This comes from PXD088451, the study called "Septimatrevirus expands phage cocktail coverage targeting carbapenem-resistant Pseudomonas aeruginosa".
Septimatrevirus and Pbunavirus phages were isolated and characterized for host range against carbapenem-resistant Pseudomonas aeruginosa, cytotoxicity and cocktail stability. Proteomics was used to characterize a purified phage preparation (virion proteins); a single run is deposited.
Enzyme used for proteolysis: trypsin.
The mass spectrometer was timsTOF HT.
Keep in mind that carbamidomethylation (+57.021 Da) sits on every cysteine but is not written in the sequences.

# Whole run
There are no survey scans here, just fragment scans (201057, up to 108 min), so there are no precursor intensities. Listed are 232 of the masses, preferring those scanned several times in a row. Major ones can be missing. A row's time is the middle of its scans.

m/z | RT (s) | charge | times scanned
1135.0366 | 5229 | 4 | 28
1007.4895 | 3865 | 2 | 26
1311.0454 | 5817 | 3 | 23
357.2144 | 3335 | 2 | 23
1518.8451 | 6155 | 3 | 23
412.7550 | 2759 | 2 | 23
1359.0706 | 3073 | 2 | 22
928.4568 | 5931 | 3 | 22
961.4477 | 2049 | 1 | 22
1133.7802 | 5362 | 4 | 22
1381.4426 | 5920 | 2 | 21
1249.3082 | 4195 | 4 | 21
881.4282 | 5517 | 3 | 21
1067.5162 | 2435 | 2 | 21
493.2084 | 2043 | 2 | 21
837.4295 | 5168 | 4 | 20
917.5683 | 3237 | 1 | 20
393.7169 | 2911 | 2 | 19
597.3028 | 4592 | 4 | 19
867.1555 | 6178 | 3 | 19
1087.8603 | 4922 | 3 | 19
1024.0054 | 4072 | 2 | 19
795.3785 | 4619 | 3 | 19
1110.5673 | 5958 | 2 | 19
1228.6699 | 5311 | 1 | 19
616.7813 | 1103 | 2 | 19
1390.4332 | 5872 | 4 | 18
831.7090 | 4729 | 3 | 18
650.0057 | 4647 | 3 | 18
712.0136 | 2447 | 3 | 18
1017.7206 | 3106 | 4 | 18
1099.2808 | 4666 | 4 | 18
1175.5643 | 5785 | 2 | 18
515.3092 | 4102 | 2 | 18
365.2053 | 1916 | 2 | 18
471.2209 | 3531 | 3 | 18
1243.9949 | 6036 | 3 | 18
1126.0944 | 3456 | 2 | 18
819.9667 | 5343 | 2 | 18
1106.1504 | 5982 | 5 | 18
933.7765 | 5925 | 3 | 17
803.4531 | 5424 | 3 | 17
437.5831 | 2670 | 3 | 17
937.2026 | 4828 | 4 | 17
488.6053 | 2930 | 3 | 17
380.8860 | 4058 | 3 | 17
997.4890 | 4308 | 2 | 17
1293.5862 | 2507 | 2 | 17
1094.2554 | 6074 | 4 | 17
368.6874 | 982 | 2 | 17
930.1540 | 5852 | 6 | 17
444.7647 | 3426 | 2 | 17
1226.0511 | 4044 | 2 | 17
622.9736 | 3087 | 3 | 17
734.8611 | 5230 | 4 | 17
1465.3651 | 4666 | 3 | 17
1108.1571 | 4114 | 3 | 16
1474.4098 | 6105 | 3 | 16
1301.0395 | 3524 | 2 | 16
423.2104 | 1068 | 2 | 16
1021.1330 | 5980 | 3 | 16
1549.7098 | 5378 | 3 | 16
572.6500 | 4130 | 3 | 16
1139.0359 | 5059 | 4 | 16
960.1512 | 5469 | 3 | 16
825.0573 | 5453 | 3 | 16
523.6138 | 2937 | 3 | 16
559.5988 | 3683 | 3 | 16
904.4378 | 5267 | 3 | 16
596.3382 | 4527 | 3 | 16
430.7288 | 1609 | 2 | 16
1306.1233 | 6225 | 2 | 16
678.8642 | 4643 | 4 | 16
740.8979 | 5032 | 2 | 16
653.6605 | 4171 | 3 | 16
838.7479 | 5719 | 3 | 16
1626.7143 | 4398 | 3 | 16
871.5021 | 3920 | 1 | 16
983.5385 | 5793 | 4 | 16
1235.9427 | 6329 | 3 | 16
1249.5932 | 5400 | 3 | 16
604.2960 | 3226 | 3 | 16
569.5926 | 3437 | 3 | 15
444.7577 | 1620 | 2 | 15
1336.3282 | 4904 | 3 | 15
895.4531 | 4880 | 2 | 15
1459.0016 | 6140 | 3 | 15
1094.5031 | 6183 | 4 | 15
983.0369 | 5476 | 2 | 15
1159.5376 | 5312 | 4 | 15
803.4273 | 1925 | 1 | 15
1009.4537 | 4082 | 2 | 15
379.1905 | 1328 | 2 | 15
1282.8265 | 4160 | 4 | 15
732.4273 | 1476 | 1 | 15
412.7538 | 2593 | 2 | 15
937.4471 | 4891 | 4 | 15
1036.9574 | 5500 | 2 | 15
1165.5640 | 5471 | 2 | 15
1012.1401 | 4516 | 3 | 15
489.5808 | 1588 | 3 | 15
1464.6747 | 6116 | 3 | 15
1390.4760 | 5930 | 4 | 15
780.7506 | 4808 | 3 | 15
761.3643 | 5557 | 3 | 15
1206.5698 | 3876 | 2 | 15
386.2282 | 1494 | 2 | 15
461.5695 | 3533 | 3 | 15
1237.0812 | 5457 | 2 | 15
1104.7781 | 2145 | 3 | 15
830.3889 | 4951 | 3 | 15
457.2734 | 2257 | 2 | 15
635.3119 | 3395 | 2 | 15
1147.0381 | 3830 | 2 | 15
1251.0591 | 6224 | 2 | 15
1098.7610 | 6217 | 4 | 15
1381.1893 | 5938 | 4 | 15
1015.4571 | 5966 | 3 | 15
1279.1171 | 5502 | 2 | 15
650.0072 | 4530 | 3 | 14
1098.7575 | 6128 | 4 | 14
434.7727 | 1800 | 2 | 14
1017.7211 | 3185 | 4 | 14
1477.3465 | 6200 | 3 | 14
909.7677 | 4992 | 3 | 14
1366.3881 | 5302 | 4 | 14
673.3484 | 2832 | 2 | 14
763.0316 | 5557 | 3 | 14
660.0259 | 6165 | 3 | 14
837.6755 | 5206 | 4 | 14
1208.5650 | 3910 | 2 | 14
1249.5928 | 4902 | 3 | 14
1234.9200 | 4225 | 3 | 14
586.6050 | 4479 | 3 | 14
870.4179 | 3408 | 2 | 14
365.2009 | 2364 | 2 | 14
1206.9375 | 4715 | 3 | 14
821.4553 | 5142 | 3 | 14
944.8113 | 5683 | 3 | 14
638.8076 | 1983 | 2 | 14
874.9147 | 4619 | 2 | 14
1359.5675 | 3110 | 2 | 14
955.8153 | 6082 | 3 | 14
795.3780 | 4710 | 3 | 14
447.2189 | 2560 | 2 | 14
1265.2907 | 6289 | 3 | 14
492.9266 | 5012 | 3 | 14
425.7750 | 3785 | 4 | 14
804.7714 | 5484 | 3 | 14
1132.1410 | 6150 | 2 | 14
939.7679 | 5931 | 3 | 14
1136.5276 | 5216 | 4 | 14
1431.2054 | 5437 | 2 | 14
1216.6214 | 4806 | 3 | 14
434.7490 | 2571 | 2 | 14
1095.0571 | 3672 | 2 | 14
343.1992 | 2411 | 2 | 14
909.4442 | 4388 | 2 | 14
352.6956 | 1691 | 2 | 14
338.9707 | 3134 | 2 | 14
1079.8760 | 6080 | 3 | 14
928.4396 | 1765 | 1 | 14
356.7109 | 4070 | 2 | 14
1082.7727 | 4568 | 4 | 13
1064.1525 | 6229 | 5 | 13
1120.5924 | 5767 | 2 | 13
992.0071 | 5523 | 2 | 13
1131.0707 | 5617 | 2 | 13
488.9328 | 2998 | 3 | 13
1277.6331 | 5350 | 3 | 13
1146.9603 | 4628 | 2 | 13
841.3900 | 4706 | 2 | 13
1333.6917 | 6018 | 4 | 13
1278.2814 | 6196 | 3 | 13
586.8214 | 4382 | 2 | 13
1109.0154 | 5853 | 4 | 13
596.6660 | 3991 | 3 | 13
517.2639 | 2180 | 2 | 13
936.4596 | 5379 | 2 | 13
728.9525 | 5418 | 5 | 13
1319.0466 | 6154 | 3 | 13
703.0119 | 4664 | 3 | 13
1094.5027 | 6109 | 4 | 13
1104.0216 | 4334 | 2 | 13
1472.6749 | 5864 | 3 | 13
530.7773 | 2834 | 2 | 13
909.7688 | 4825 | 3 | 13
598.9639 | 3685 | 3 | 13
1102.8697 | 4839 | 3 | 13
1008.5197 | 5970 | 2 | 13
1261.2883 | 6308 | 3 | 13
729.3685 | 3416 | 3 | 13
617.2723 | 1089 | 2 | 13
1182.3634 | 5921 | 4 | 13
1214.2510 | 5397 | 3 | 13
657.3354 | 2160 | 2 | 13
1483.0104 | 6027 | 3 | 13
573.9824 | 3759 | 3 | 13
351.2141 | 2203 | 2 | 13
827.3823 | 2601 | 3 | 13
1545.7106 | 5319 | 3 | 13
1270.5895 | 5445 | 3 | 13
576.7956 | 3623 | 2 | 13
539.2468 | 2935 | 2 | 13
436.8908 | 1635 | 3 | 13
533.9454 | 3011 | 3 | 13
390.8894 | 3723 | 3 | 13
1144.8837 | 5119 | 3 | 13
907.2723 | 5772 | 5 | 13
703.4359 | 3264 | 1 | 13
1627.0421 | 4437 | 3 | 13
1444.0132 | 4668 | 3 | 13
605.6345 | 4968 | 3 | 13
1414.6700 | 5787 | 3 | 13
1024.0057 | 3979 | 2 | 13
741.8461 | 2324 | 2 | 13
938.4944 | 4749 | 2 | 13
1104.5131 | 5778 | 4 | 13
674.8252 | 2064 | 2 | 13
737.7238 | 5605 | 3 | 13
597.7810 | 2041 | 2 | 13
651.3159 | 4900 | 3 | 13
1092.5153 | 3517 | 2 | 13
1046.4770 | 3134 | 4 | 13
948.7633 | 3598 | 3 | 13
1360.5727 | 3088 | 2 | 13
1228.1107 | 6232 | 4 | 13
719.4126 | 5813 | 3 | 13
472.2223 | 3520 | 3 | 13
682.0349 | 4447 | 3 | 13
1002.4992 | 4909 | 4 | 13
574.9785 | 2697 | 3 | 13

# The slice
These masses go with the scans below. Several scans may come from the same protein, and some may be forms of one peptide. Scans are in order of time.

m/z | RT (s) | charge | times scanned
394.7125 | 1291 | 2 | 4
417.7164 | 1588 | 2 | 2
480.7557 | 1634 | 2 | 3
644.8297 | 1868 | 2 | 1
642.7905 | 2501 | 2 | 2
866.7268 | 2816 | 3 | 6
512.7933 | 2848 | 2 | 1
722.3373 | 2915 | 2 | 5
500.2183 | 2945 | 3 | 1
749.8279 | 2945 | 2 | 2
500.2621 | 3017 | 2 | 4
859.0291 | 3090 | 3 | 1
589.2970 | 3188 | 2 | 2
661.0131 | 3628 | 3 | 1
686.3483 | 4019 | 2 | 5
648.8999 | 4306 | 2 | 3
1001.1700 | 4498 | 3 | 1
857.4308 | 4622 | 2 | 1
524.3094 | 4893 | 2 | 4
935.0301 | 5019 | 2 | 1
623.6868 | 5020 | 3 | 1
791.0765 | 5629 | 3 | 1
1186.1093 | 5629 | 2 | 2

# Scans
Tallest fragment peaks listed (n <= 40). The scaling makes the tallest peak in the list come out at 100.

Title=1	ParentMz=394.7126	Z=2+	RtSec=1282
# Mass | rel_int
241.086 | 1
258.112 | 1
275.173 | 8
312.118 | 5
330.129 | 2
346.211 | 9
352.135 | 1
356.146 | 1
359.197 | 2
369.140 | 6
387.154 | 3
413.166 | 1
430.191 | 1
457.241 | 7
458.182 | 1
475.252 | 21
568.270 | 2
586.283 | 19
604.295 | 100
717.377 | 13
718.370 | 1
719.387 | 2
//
Peak labels: 275.173: y3, 346.211: y4, 475.252: y5, 604.295: y6, 717.377: y7, 359.197: y7++, 457.241: y5-H2O, 586.283: y6-H2O, 312.118: internal-EEA-H2O, 330.129: internal-EEA, 387.154: internal-EEAG
Leading candidate: ALEEAGAK
Match confidence: 99%
Other contenders: none

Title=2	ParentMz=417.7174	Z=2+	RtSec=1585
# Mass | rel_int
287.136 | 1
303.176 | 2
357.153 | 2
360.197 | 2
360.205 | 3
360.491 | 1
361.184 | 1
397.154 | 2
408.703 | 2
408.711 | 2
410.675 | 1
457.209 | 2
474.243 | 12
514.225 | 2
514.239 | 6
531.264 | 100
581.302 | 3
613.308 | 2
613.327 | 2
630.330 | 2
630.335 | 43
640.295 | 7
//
Peak labels: 303.176: y2, 360.197: y3, 474.243: y5, 531.264: y6, 630.330: y7, 361.184: b4, 457.209: y5-NH3, 613.308: y7-NH3, 514.239: b7-H2O, 408.711: precursor-H2O++
Leading candidate: GFVGGGGQR
Match confidence: 99%
Other contenders: none

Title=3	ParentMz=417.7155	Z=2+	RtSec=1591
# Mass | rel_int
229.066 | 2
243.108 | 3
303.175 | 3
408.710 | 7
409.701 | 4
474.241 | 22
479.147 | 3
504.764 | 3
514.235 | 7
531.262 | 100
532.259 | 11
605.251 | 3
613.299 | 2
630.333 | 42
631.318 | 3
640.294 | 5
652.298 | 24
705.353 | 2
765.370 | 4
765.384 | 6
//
The same precursor as scan 2 and at about the same time. Shared peaks include that scan's y2, y5, y6 and y7.
Peak labels: 303.175: y2, 474.241: y5, 531.262: y6, 630.333: y7, 532.259: b7, 613.299: y7-NH3, 514.235: b7-H2O, 408.710: precursor-H2O++, 243.108: internal-GGQ
Leading candidate: GFVGGGGQR
Match confidence: 99%
Other contenders: none

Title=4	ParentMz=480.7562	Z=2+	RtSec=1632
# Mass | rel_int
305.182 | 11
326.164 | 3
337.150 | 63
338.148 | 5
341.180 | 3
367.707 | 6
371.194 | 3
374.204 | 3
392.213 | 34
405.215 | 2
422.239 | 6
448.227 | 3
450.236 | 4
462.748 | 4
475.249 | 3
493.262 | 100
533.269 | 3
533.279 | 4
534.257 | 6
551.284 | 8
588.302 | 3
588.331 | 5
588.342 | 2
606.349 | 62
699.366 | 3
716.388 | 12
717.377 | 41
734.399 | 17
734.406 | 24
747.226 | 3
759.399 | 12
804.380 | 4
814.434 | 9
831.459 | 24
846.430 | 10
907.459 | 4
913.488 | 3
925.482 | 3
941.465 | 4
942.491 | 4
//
Peak labels: 305.182: y3, 392.213: y4, 493.262: y5, 606.349: y6, 734.406: y7, 367.707: y7++, 831.459: y8, 374.204: y4-H2O, 475.249: y5-H2O, 588.331: y6-H2O, 716.388: y7-H2O, 717.377: y7-NH3, 814.434: y8-NH3, 337.150: b3-H2O, 450.236: b4-H2O, 551.284: b5-H2O
Leading candidate: EPQLTSSAK
Match confidence: 99%
Other contenders: none

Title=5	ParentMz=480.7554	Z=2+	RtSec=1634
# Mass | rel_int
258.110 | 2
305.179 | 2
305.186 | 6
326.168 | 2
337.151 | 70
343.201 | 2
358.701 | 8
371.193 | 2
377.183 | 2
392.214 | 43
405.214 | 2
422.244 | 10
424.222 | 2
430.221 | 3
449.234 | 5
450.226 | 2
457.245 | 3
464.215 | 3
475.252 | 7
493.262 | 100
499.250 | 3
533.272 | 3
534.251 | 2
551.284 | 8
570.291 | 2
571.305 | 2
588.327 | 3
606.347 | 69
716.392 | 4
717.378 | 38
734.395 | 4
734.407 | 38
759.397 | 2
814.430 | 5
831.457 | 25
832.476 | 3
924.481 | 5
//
Same precursor as scan 4 and at about the same time. Recurring here: scan 4's y3, y4, y5, y6, y7 and y8.
Peak labels: 305.179: y3, 392.214: y4, 493.262: y5, 606.347: y6, 734.407: y7, 831.457: y8, 475.252: y5-H2O, 716.392: y7-H2O, 717.378: y7-NH3, 358.701: y7-H2O++, 814.430: y8-NH3, 337.151: b3-H2O, 551.284: b5-H2O
Leading candidate: EPQLTSSAK
Match confidence: 99%
Other contenders: none

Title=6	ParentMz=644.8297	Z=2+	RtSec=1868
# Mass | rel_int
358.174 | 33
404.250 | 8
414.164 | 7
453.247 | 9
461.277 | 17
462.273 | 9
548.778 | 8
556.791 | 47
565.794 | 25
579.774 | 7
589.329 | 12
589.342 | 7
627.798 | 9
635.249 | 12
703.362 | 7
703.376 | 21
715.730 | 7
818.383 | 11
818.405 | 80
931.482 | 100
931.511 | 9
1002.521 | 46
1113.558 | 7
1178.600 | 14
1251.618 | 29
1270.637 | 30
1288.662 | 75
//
Peak labels: 404.250: y4, 461.277: y5, 589.329: y6, 703.376: y7, 818.405: y8, 931.482: y9, 1002.521: y10, 565.794: y11++, 358.174: b4, 1113.558: y11-NH3, 556.791: y11-H2O++, 453.247: b5-H2O
Leading candidate: ASQALDNQGGSLK
Match confidence: 99%
Other contenders: none

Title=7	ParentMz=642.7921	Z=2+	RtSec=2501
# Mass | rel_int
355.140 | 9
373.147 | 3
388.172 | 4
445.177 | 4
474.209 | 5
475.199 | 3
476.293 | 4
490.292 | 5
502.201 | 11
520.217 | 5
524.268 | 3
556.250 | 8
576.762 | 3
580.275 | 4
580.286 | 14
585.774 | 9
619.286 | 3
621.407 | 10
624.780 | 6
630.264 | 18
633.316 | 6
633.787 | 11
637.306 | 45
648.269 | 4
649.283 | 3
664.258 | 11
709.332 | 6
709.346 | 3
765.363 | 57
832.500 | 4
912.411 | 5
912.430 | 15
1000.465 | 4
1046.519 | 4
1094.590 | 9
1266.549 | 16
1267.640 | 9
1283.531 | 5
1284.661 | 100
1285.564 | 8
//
Peak labels: 765.363: y7, 912.430: y8, 373.147: b4, 520.217: b5, 355.140: b4-H2O, 633.787: precursor-H2O++
Leading candidate: SMPGFM(ox)DLASGR
Match confidence: 60%
Other contenders: none

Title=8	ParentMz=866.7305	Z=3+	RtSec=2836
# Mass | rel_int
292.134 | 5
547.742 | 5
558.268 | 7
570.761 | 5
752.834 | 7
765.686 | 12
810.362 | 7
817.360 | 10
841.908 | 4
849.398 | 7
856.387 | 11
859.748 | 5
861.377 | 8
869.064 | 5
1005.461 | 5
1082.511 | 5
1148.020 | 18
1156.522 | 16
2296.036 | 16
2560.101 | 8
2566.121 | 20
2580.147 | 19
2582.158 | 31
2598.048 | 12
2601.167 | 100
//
Peak labels: nothing assigned
Leading candidate: none found

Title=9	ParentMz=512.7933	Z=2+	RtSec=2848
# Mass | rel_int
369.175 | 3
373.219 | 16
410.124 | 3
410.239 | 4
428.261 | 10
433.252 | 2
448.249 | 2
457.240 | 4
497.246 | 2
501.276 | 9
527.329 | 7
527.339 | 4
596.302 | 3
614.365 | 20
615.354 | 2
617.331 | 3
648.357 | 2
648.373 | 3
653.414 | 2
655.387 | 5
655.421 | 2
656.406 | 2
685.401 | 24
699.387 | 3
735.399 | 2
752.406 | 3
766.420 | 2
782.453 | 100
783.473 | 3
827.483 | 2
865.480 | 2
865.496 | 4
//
Peak labels: 373.219: y3, 501.276: y4, 614.365: y5, 685.401: y6, 782.453: y7, 410.239: internal-PALQ
Leading candidate: EIPALQPTR
Match confidence: 99%
Other contenders: none

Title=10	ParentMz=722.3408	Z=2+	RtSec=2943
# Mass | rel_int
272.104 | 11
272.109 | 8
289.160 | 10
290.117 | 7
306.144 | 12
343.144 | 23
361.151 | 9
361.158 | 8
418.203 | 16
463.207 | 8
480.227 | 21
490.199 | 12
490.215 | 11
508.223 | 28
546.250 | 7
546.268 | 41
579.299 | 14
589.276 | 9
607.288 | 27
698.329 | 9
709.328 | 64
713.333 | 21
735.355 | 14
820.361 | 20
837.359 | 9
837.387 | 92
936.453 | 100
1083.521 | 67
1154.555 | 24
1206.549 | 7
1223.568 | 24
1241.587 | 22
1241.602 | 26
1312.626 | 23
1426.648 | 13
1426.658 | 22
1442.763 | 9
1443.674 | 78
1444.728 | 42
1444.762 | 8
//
Peak labels: 289.160: y2, 418.203: y3, 546.268: y4, 709.328: y5, 837.387: y6, 936.453: y7, 1083.521: y8, 1154.555: y9, 1241.587: y10, 1312.626: y11, 290.117: b3, 361.151: b4, 508.223: b5, 607.288: b6, 735.355: b7, 820.361: y6-NH3, 1223.568: y10-H2O, 272.104: b3-H2O, 343.144: b4-H2O, 490.215: b5-H2O, 589.276: b6-H2O, 480.227: a5, 579.299: a6, 713.333: precursor-H2O++, 1443.674: precursor, 306.144: internal-SAF
Leading candidate: MASAFVQYQENR
Match confidence: 99%
Other contenders: none

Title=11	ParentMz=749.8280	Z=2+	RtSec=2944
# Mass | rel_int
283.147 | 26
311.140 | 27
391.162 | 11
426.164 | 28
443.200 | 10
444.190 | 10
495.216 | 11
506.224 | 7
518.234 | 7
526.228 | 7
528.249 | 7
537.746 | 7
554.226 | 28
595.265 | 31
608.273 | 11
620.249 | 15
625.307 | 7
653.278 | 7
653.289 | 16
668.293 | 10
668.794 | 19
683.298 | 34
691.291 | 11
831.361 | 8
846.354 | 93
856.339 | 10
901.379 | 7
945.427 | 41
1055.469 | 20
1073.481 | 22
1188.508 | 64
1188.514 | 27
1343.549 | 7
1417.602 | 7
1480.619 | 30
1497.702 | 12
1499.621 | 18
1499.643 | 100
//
Peak labels: 495.216: y4, 683.298: y6, 846.354: y7, 945.427: y8, 1073.481: y9, 1188.508: y10, 668.293: y11++, 311.140: b2, 426.164: b3, 554.226: b4, 653.289: b5, 1343.549: b11, 1055.469: y9-H2O, 528.249: y9-H2O++, 283.147: a2, 526.228: a4, 391.162: internal-FDQ, 506.224: internal-DQVY
Leading candidate: YFDQVYSTHMAH
Match confidence: 99%
Other contenders: none

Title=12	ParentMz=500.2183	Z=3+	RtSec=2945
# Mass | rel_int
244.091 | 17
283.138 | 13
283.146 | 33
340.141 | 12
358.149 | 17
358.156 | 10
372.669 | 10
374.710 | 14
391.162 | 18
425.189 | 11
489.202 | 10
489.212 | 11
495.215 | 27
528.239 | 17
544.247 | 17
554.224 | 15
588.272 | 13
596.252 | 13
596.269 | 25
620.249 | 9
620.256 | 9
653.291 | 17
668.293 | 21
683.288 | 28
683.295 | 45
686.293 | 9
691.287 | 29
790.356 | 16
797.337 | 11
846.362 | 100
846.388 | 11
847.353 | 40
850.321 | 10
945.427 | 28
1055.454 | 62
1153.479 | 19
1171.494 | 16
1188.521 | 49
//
The same neutral mass as scan 11, in a different charge state and at about the same time. The peaks in common include scan 11's b4, b5, y4, y6, y7, y8, y10 and y11++.
Peak labels: 358.156: y3, 495.215: y4, 596.269: y5, 683.295: y6, 846.362: y7, 945.427: y8, 1188.521: y10, 668.293: y11++, 554.224: b4, 653.291: b5, 528.239: y9-H2O++, 1171.494: y10-NH3, 283.146: a2, 244.091: internal-DQ, 391.162: internal-FDQ, 489.212: internal-YSTH
Leading candidate: YFDQVYSTHMAH
Match confidence: 99%
Other contenders: none

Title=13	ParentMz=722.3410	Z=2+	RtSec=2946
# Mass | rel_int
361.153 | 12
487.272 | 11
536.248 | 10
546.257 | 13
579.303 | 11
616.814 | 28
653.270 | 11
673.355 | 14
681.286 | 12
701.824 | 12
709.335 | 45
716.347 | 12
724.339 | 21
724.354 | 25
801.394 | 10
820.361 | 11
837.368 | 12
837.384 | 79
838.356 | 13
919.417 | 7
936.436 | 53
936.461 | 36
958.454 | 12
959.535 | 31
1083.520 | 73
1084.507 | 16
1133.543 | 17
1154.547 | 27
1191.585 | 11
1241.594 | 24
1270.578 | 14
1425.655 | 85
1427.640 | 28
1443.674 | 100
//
Same precursor as scan 10 and at about the same time. The peaks in common include scan 10's b4, y4, y5, y6, y7, y8, y9 and y10.
Peak labels: 546.257: y4, 709.335: y5, 837.384: y6, 936.461: y7, 1083.520: y8, 1154.547: y9, 1241.594: y10, 361.153: b4, 820.361: y6-NH3, 919.417: y7-NH3, 1443.674: precursor
Leading candidate: MASAFVQYQENR
Match confidence: 99%
Other contenders: none

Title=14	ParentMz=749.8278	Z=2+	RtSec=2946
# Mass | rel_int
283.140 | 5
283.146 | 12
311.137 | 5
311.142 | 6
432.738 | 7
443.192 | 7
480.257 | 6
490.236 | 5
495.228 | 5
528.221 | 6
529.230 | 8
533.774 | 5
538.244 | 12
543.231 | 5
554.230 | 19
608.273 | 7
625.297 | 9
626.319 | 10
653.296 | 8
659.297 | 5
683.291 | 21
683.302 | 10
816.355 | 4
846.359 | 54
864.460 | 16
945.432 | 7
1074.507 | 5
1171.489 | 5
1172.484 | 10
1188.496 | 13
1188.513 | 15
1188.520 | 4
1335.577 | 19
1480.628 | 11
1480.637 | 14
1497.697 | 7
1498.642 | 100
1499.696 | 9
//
Same precursor as scan 11 and at about the same time. The peaks in common include scan 11's b2, b4, b5, y6, y7, y8 and y10.
Peak labels: 683.291: y6, 846.359: y7, 945.432: y8, 1188.513: y10, 1335.577: y11, 311.137: b2, 554.230: b4, 653.296: b5, 816.355: b6, 1171.489: y10-NH3, 659.297: y11-H2O++, 283.146: a2, 625.297: a5, 1498.642: precursor
Leading candidate: YFDQVYSTHMAH
Match confidence: 90%
Other contenders: none

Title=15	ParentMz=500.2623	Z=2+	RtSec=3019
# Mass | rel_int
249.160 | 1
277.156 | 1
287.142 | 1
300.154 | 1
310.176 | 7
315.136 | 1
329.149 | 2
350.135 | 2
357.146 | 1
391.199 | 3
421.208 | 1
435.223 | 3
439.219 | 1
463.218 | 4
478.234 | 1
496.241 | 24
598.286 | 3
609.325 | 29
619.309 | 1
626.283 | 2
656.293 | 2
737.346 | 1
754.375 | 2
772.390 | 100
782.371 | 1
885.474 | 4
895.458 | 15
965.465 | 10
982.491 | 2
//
Peak labels: 310.176: y2, 439.219: y3, 496.241: y4, 609.325: y5, 772.390: y6, 885.474: y7, 391.199: b3, 421.208: y3-H2O, 478.234: y4-H2O, 754.375: y6-H2O, 249.160: internal-IY-CO, 277.156: internal-IY, 300.154: internal-LGE, 350.135: internal-GEY, 463.218: internal-YLGE
Leading candidate: NIYLGEYK
Match confidence: 99%
Other contenders: none

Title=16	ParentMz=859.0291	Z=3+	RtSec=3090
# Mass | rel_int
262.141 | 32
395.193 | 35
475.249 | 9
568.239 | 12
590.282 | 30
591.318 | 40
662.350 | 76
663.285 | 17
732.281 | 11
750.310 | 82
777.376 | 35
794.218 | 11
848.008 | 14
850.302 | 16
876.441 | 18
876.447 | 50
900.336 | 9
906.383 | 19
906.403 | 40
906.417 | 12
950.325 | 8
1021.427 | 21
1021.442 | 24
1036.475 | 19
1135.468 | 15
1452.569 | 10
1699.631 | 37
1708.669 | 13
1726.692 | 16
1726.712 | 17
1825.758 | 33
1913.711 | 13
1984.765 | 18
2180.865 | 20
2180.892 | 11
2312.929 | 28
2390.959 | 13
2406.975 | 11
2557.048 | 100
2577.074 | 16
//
Peak labels: 262.141: y2, 475.249: y4, 590.282: y5, 750.310: y6, 906.403: y8, 1021.427: y9, 1135.468: y10, 568.239: y10++, 1452.569: y13, 1699.631: y15, 850.302: y15++, 1913.711: y17, 1984.765: y18, 2180.865: y20, 2406.975: y22, 395.193: b4, 591.318: b6, 662.350: b7, 777.376: b8, 876.447: b9, 1036.475: b10, 1726.692: b17, 1825.758: b18, 1708.669: b17-H2O
Leading candidate: PAPEPVADVCSDSDNDGVCDNVDK
Match confidence: 99%
Other contenders: none

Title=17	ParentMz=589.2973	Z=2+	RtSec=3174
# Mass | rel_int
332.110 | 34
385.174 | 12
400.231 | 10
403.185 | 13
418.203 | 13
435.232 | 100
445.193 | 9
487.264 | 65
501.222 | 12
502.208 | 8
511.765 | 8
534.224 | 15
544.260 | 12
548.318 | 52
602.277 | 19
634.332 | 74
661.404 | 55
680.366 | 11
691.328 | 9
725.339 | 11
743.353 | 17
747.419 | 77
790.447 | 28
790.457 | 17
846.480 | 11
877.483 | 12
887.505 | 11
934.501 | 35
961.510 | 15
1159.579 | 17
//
Peak labels: 400.231: y3, 487.264: y4, 634.332: y5, 747.419: y6, 846.480: y7, 961.510: y8, 332.110: b3, 544.260: b5, 691.328: b6
Leading candidate: SEDVLFSPQR
Match confidence: 98%
Other contenders: none

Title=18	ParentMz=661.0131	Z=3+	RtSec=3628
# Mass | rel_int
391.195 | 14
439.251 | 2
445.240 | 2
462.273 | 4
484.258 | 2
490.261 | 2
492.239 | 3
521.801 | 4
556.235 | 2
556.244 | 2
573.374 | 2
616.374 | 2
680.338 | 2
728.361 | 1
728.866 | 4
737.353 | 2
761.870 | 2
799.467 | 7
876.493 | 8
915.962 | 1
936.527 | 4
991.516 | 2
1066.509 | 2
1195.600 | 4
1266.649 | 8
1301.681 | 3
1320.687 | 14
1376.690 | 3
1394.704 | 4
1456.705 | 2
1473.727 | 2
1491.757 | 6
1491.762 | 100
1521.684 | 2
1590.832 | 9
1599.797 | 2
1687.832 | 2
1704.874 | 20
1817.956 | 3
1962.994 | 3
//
Peak labels: 573.374: y5, 799.467: y7, 936.527: y8, 1195.600: y11, 1266.649: y12, 1394.704: y13, 1491.757: y14, 1590.832: y15, 1704.874: y16, 1817.956: y17, 391.195: b3, 490.261: b4, 1376.690: y13-H2O, 1473.727: y14-H2O, 1687.832: y16-NH3, 462.273: a4, 556.235: internal-PQASGD
Leading candidate: YLNVPQASGDHPEITALR
Match confidence: 99%
Other contenders: none

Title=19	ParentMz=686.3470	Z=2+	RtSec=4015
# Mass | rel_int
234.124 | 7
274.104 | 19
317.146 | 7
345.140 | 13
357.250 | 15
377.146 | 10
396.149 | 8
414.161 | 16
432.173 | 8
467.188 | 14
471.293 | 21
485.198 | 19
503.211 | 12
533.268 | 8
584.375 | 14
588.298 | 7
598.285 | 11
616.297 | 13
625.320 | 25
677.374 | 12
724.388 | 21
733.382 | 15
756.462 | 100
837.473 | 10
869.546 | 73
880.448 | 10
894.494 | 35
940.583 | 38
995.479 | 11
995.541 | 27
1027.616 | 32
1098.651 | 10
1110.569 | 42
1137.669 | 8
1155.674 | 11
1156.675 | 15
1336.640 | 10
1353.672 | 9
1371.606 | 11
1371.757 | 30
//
Peak labels: 625.320: y5, 724.388: y6, 837.473: y7, 894.494: y8, 995.541: y9, 1110.569: y10, 377.146: b3, 234.124: a2
Leading candidate: NFDTGLVSEVYK
Match confidence: 99%
Other contenders: none
Looks chimeric with: SEGASALATINPLK (2+), giving 274.104: b3, 345.140: b4, 357.250: y3, 432.173: b5, 471.293: y4, 503.211: b6, 584.375: y5, 616.297: b7, 756.462: y7, 869.546: y8, 940.583: y9, 1027.616: y10, 1098.651: y11, 1155.674: y12

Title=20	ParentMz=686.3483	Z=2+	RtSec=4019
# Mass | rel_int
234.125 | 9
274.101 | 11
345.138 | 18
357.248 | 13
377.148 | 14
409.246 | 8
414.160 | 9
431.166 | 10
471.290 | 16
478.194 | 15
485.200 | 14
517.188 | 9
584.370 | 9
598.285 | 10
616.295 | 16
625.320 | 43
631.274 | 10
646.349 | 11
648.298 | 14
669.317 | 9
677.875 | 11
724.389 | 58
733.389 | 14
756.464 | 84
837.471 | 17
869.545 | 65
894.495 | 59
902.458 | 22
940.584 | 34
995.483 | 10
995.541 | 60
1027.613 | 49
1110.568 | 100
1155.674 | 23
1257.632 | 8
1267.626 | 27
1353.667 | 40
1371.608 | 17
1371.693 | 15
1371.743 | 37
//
The same precursor as scan 19 and at about the same time. Recurring here: scan 19's b3, y5, y6, y7, y8, y9 and y10.
Peak labels: 409.246: y3, 625.320: y5, 724.389: y6, 837.471: y7, 894.495: y8, 995.541: y9, 1110.568: y10, 1257.632: y11, 377.148: b3, 478.194: b4, 648.298: b6, 631.274: b6-NH3, 234.125: a2
Leading candidate: NFDTGLVSEVYK
Match confidence: 99%
Other contenders: none
Looks chimeric with: SEGASALATINPLK (2+), giving 274.101: b3, 345.138: b4, 357.248: y3, 471.290: y4, 616.295: b7, 756.464: y7, 869.545: y8, 940.584: y9, 1027.613: y10, 1155.674: y12

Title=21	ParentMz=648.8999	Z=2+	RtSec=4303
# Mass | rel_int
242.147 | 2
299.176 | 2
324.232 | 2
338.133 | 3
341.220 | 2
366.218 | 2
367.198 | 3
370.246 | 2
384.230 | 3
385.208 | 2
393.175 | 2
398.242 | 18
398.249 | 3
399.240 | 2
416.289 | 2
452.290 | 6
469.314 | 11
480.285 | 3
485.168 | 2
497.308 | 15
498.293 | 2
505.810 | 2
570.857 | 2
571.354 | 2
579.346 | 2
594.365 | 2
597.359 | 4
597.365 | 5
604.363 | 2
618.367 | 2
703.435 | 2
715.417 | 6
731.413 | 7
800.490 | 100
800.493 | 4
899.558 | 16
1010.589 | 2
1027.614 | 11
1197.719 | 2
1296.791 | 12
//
Peak labels: 416.289: y4, 604.363: y6, 703.435: y7, 800.490: y8, 899.558: y9, 1027.614: y10, 570.857: y11++, 1197.719: y12, 398.242: b4, 497.308: b5, 594.365: b6, 1010.589: y10-NH3, 480.285: b5-NH3, 370.246: a4, 469.314: a5, 1296.791: precursor, 341.220: internal-IQV, 385.208: internal-PVST, 498.293: internal-PVSTL, 597.359: internal-PVSTLV, 571.354: y11++ M+1
Leading candidate: VGIQVPVSTLVGK
Match confidence: 99%
Other contenders: none

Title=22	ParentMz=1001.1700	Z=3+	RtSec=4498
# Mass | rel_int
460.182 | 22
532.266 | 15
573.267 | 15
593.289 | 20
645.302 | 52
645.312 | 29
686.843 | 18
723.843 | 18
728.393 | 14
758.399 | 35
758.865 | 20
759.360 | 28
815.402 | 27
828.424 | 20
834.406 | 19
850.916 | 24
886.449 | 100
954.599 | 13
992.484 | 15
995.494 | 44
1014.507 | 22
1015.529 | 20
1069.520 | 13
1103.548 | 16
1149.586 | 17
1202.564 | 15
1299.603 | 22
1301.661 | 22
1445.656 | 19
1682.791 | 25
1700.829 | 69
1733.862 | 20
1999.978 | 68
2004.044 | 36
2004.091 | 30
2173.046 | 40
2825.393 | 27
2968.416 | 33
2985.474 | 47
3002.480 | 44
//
Peak labels: 645.302: y6, 758.399: y7, 886.449: y9, 1014.507: y10, 1202.564: y12, 1301.661: y13, 686.843: y14++, 573.267: b5, 1445.656: b15, 1700.829: b18, 2173.046: b23, 593.289: y12-NH3++, 1149.586: y25-NH3++, 2825.393: y29-H2O, 1299.603: b13-H2O, 1682.791: b18-H2O, 995.494: precursor-NH3+++
Leading candidate: SAWLDNQGGTLSSAGALAVTSQGALNNQGGR
Match confidence: 90%
Other contenders: none

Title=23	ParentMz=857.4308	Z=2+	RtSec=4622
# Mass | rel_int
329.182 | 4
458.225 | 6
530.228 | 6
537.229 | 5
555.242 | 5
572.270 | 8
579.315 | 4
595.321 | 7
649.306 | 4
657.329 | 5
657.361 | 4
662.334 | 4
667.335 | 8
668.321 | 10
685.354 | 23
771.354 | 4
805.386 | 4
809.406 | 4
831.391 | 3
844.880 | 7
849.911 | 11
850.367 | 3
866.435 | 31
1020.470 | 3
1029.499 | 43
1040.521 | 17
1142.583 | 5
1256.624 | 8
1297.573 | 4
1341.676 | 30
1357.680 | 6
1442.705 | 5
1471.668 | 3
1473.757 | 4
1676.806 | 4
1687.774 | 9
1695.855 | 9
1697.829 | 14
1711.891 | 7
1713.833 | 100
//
Peak labels: 595.321: y5, 809.406: y7, 866.435: y8, 1029.499: y9, 1142.583: y10, 1256.624: y11, 1357.680: y12, 458.225: b5, 572.270: b6, 685.354: b7, 1020.470: b10, 555.242: b6-NH3, 667.335: b7-H2O, 668.321: b7-NH3, 831.391: b8-NH3, 657.361: a7, 329.182: internal-ITN
Leading candidate: AGDITNLYGDVYSLGR
Match confidence: 99%
Other contenders: none

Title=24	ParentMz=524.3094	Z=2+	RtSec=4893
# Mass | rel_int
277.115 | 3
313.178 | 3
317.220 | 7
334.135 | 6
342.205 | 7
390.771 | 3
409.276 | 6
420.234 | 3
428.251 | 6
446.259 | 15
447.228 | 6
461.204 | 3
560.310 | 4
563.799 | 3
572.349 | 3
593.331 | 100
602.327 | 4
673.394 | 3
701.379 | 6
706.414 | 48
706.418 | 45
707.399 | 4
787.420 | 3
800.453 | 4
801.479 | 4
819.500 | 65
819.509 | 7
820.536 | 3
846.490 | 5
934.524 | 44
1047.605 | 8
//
Peak labels: 317.220: y3, 446.259: y4, 593.331: y5, 706.414: y6, 819.500: y7, 934.524: y8, 342.205: b3, 428.251: y4-H2O, 801.479: y7-H2O, 1047.605: precursor, 447.228: internal-IFEG
Leading candidate: LDLIFEGLK
Match confidence: 50%
Other contenders: LDLLFEGLK (prob. 50%)

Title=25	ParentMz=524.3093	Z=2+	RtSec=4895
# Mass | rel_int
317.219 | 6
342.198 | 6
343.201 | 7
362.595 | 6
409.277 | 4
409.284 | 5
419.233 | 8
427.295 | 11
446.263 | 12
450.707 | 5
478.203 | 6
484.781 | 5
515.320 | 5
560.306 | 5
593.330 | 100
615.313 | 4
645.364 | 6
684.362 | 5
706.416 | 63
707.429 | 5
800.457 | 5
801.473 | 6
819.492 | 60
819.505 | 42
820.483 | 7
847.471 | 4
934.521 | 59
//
Peak labels: 317.219: y3, 446.263: y4, 593.330: y5, 706.416: y6, 819.492: y7, 934.521: y8, 342.198: b3, 801.473: y7-H2O
Leading candidate: LDLIFEGLK
Match confidence: 50%
Other contenders: LDLLFEGLK (prob. 50%)

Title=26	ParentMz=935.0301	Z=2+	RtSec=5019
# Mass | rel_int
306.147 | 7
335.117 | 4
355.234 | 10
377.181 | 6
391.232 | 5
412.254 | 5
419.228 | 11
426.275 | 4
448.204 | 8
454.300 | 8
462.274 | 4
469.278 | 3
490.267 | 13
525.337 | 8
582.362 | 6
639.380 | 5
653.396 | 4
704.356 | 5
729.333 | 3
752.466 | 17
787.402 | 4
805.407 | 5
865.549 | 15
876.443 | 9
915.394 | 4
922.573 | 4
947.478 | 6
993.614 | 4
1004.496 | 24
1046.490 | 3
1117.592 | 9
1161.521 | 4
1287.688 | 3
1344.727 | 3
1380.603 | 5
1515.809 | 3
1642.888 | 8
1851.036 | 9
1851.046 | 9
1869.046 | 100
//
Peak labels: 704.356: y6, 805.407: y7, 876.443: y8, 947.478: y9, 1004.496: y10, 1117.592: y11, 1287.688: y13, 1344.727: y14, 1642.888: y18, 355.234: b4, 454.300: b5, 525.337: b6, 582.362: b7, 639.380: b8, 752.466: b9, 865.549: b10, 922.573: b11, 993.614: b12, 787.402: y7-H2O, 1869.046: precursor
Leading candidate: IIGAVAGGLLGAATEEGLTR
Match confidence: 99%
Other contenders: none

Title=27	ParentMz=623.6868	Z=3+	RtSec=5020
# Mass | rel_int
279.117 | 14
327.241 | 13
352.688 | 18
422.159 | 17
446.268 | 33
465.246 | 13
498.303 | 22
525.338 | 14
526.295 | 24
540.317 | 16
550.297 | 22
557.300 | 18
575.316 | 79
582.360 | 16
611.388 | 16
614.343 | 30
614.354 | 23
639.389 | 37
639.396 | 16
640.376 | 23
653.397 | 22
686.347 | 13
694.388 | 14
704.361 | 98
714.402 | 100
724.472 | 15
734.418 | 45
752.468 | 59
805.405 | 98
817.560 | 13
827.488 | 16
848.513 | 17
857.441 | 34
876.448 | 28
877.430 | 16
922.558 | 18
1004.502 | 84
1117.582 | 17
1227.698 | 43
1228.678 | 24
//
The same neutral mass as scan 26, at another charge and at about the same time. The peaks in common include that scan's b8, b9, b11, y6, y7, y8, y10 and y11.
Peak labels: 446.268: y4, 575.316: y5, 704.361: y6, 352.688: y6++, 805.405: y7, 876.448: y8, 1004.502: y10, 1117.582: y11, 525.338: b6, 582.360: b7, 639.389: b8, 752.468: b9, 922.558: b11, 557.300: y5-H2O, 686.347: y6-H2O, 465.246: y9-H2O++, 550.297: y11-H2O++, 611.388: a8, 724.472: a9
Leading candidate: IIGAVAGGLLGAATEEGLTR
Match confidence: 99%
Other contenders: none

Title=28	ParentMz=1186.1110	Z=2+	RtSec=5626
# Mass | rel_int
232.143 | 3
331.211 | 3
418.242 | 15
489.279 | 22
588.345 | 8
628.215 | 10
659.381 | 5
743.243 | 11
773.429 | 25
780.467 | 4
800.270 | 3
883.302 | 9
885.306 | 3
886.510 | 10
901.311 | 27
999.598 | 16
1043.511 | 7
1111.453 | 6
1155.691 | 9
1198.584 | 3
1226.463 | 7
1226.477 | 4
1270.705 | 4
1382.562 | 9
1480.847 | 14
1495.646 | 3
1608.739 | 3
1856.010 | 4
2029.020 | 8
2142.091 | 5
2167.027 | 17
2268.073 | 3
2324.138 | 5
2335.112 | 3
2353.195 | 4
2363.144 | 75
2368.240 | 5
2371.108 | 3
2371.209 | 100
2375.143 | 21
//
Peak labels: 1043.511: y10, 2029.020: y19, 2142.091: y20, 780.467: b7, 2371.209: precursor
Leading candidate: TQLPNLIMGFNVPSLGSSENPR
Match confidence: 60%
Other contenders: none

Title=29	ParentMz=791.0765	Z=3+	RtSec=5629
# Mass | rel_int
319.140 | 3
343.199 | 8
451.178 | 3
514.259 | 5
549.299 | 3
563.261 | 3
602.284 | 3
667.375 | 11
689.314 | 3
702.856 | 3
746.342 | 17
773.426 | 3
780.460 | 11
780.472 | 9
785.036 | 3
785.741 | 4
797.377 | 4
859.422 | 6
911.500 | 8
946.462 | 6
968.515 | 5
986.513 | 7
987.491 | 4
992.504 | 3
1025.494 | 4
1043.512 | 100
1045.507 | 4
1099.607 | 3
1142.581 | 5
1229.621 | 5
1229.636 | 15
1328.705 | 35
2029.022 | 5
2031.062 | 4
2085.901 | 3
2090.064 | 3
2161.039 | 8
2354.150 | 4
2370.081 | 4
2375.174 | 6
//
Peak labels: 602.284: y5, 689.314: y6, 746.342: y7, 859.422: y8, 946.462: y9, 1043.512: y10, 1142.581: y11, 2029.022: y19, 343.199: b3, 667.375: b6, 780.460: b7, 911.500: b8, 968.515: b9, 1229.636: b11, 1328.705: b12, 1025.494: y10-H2O, 319.140: internal-GFN
Leading candidate: TQLPNLIMGFNVPSLGSSENPR
Match confidence: 99%
Other contenders: none

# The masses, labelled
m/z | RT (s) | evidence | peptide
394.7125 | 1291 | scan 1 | ALEEAGAK
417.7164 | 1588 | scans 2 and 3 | GFVGGGGQR
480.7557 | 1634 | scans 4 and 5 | EPQLTSSAK
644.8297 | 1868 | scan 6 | ASQALDNQGGSLK
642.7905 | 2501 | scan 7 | SMPGFM(ox)DLASGR (uncertain)
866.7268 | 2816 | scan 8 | no label
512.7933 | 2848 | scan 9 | EIPALQPTR
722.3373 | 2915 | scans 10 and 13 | MASAFVQYQENR
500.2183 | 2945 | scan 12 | YFDQVYSTHMAH
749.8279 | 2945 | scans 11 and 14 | YFDQVYSTHMAH
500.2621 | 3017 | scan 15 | NIYLGEYK
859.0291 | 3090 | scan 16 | PAPEPVADVCSDSDNDGVCDNVDK
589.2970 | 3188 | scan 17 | SEDVLFSPQR
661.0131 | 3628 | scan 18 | YLNVPQASGDHPEITALR
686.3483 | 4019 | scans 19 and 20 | NFDTGLVSEVYK
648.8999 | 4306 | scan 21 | VGIQVPVSTLVGK
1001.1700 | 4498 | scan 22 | SAWLDNQGGTLSSAGALAVTSQGALNNQGGR
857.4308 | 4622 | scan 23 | AGDITNLYGDVYSLGR
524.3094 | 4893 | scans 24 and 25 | LDLIFEGLK (I or L uncertain)
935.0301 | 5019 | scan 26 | IIGAVAGGLLGAATEEGLTR
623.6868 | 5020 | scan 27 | IIGAVAGGLLGAATEEGLTR
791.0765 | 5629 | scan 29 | TQLPNLIMGFNVPSLGSSENPR
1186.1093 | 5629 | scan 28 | TQLPNLIMGFNVPSLGSSENPR (uncertain)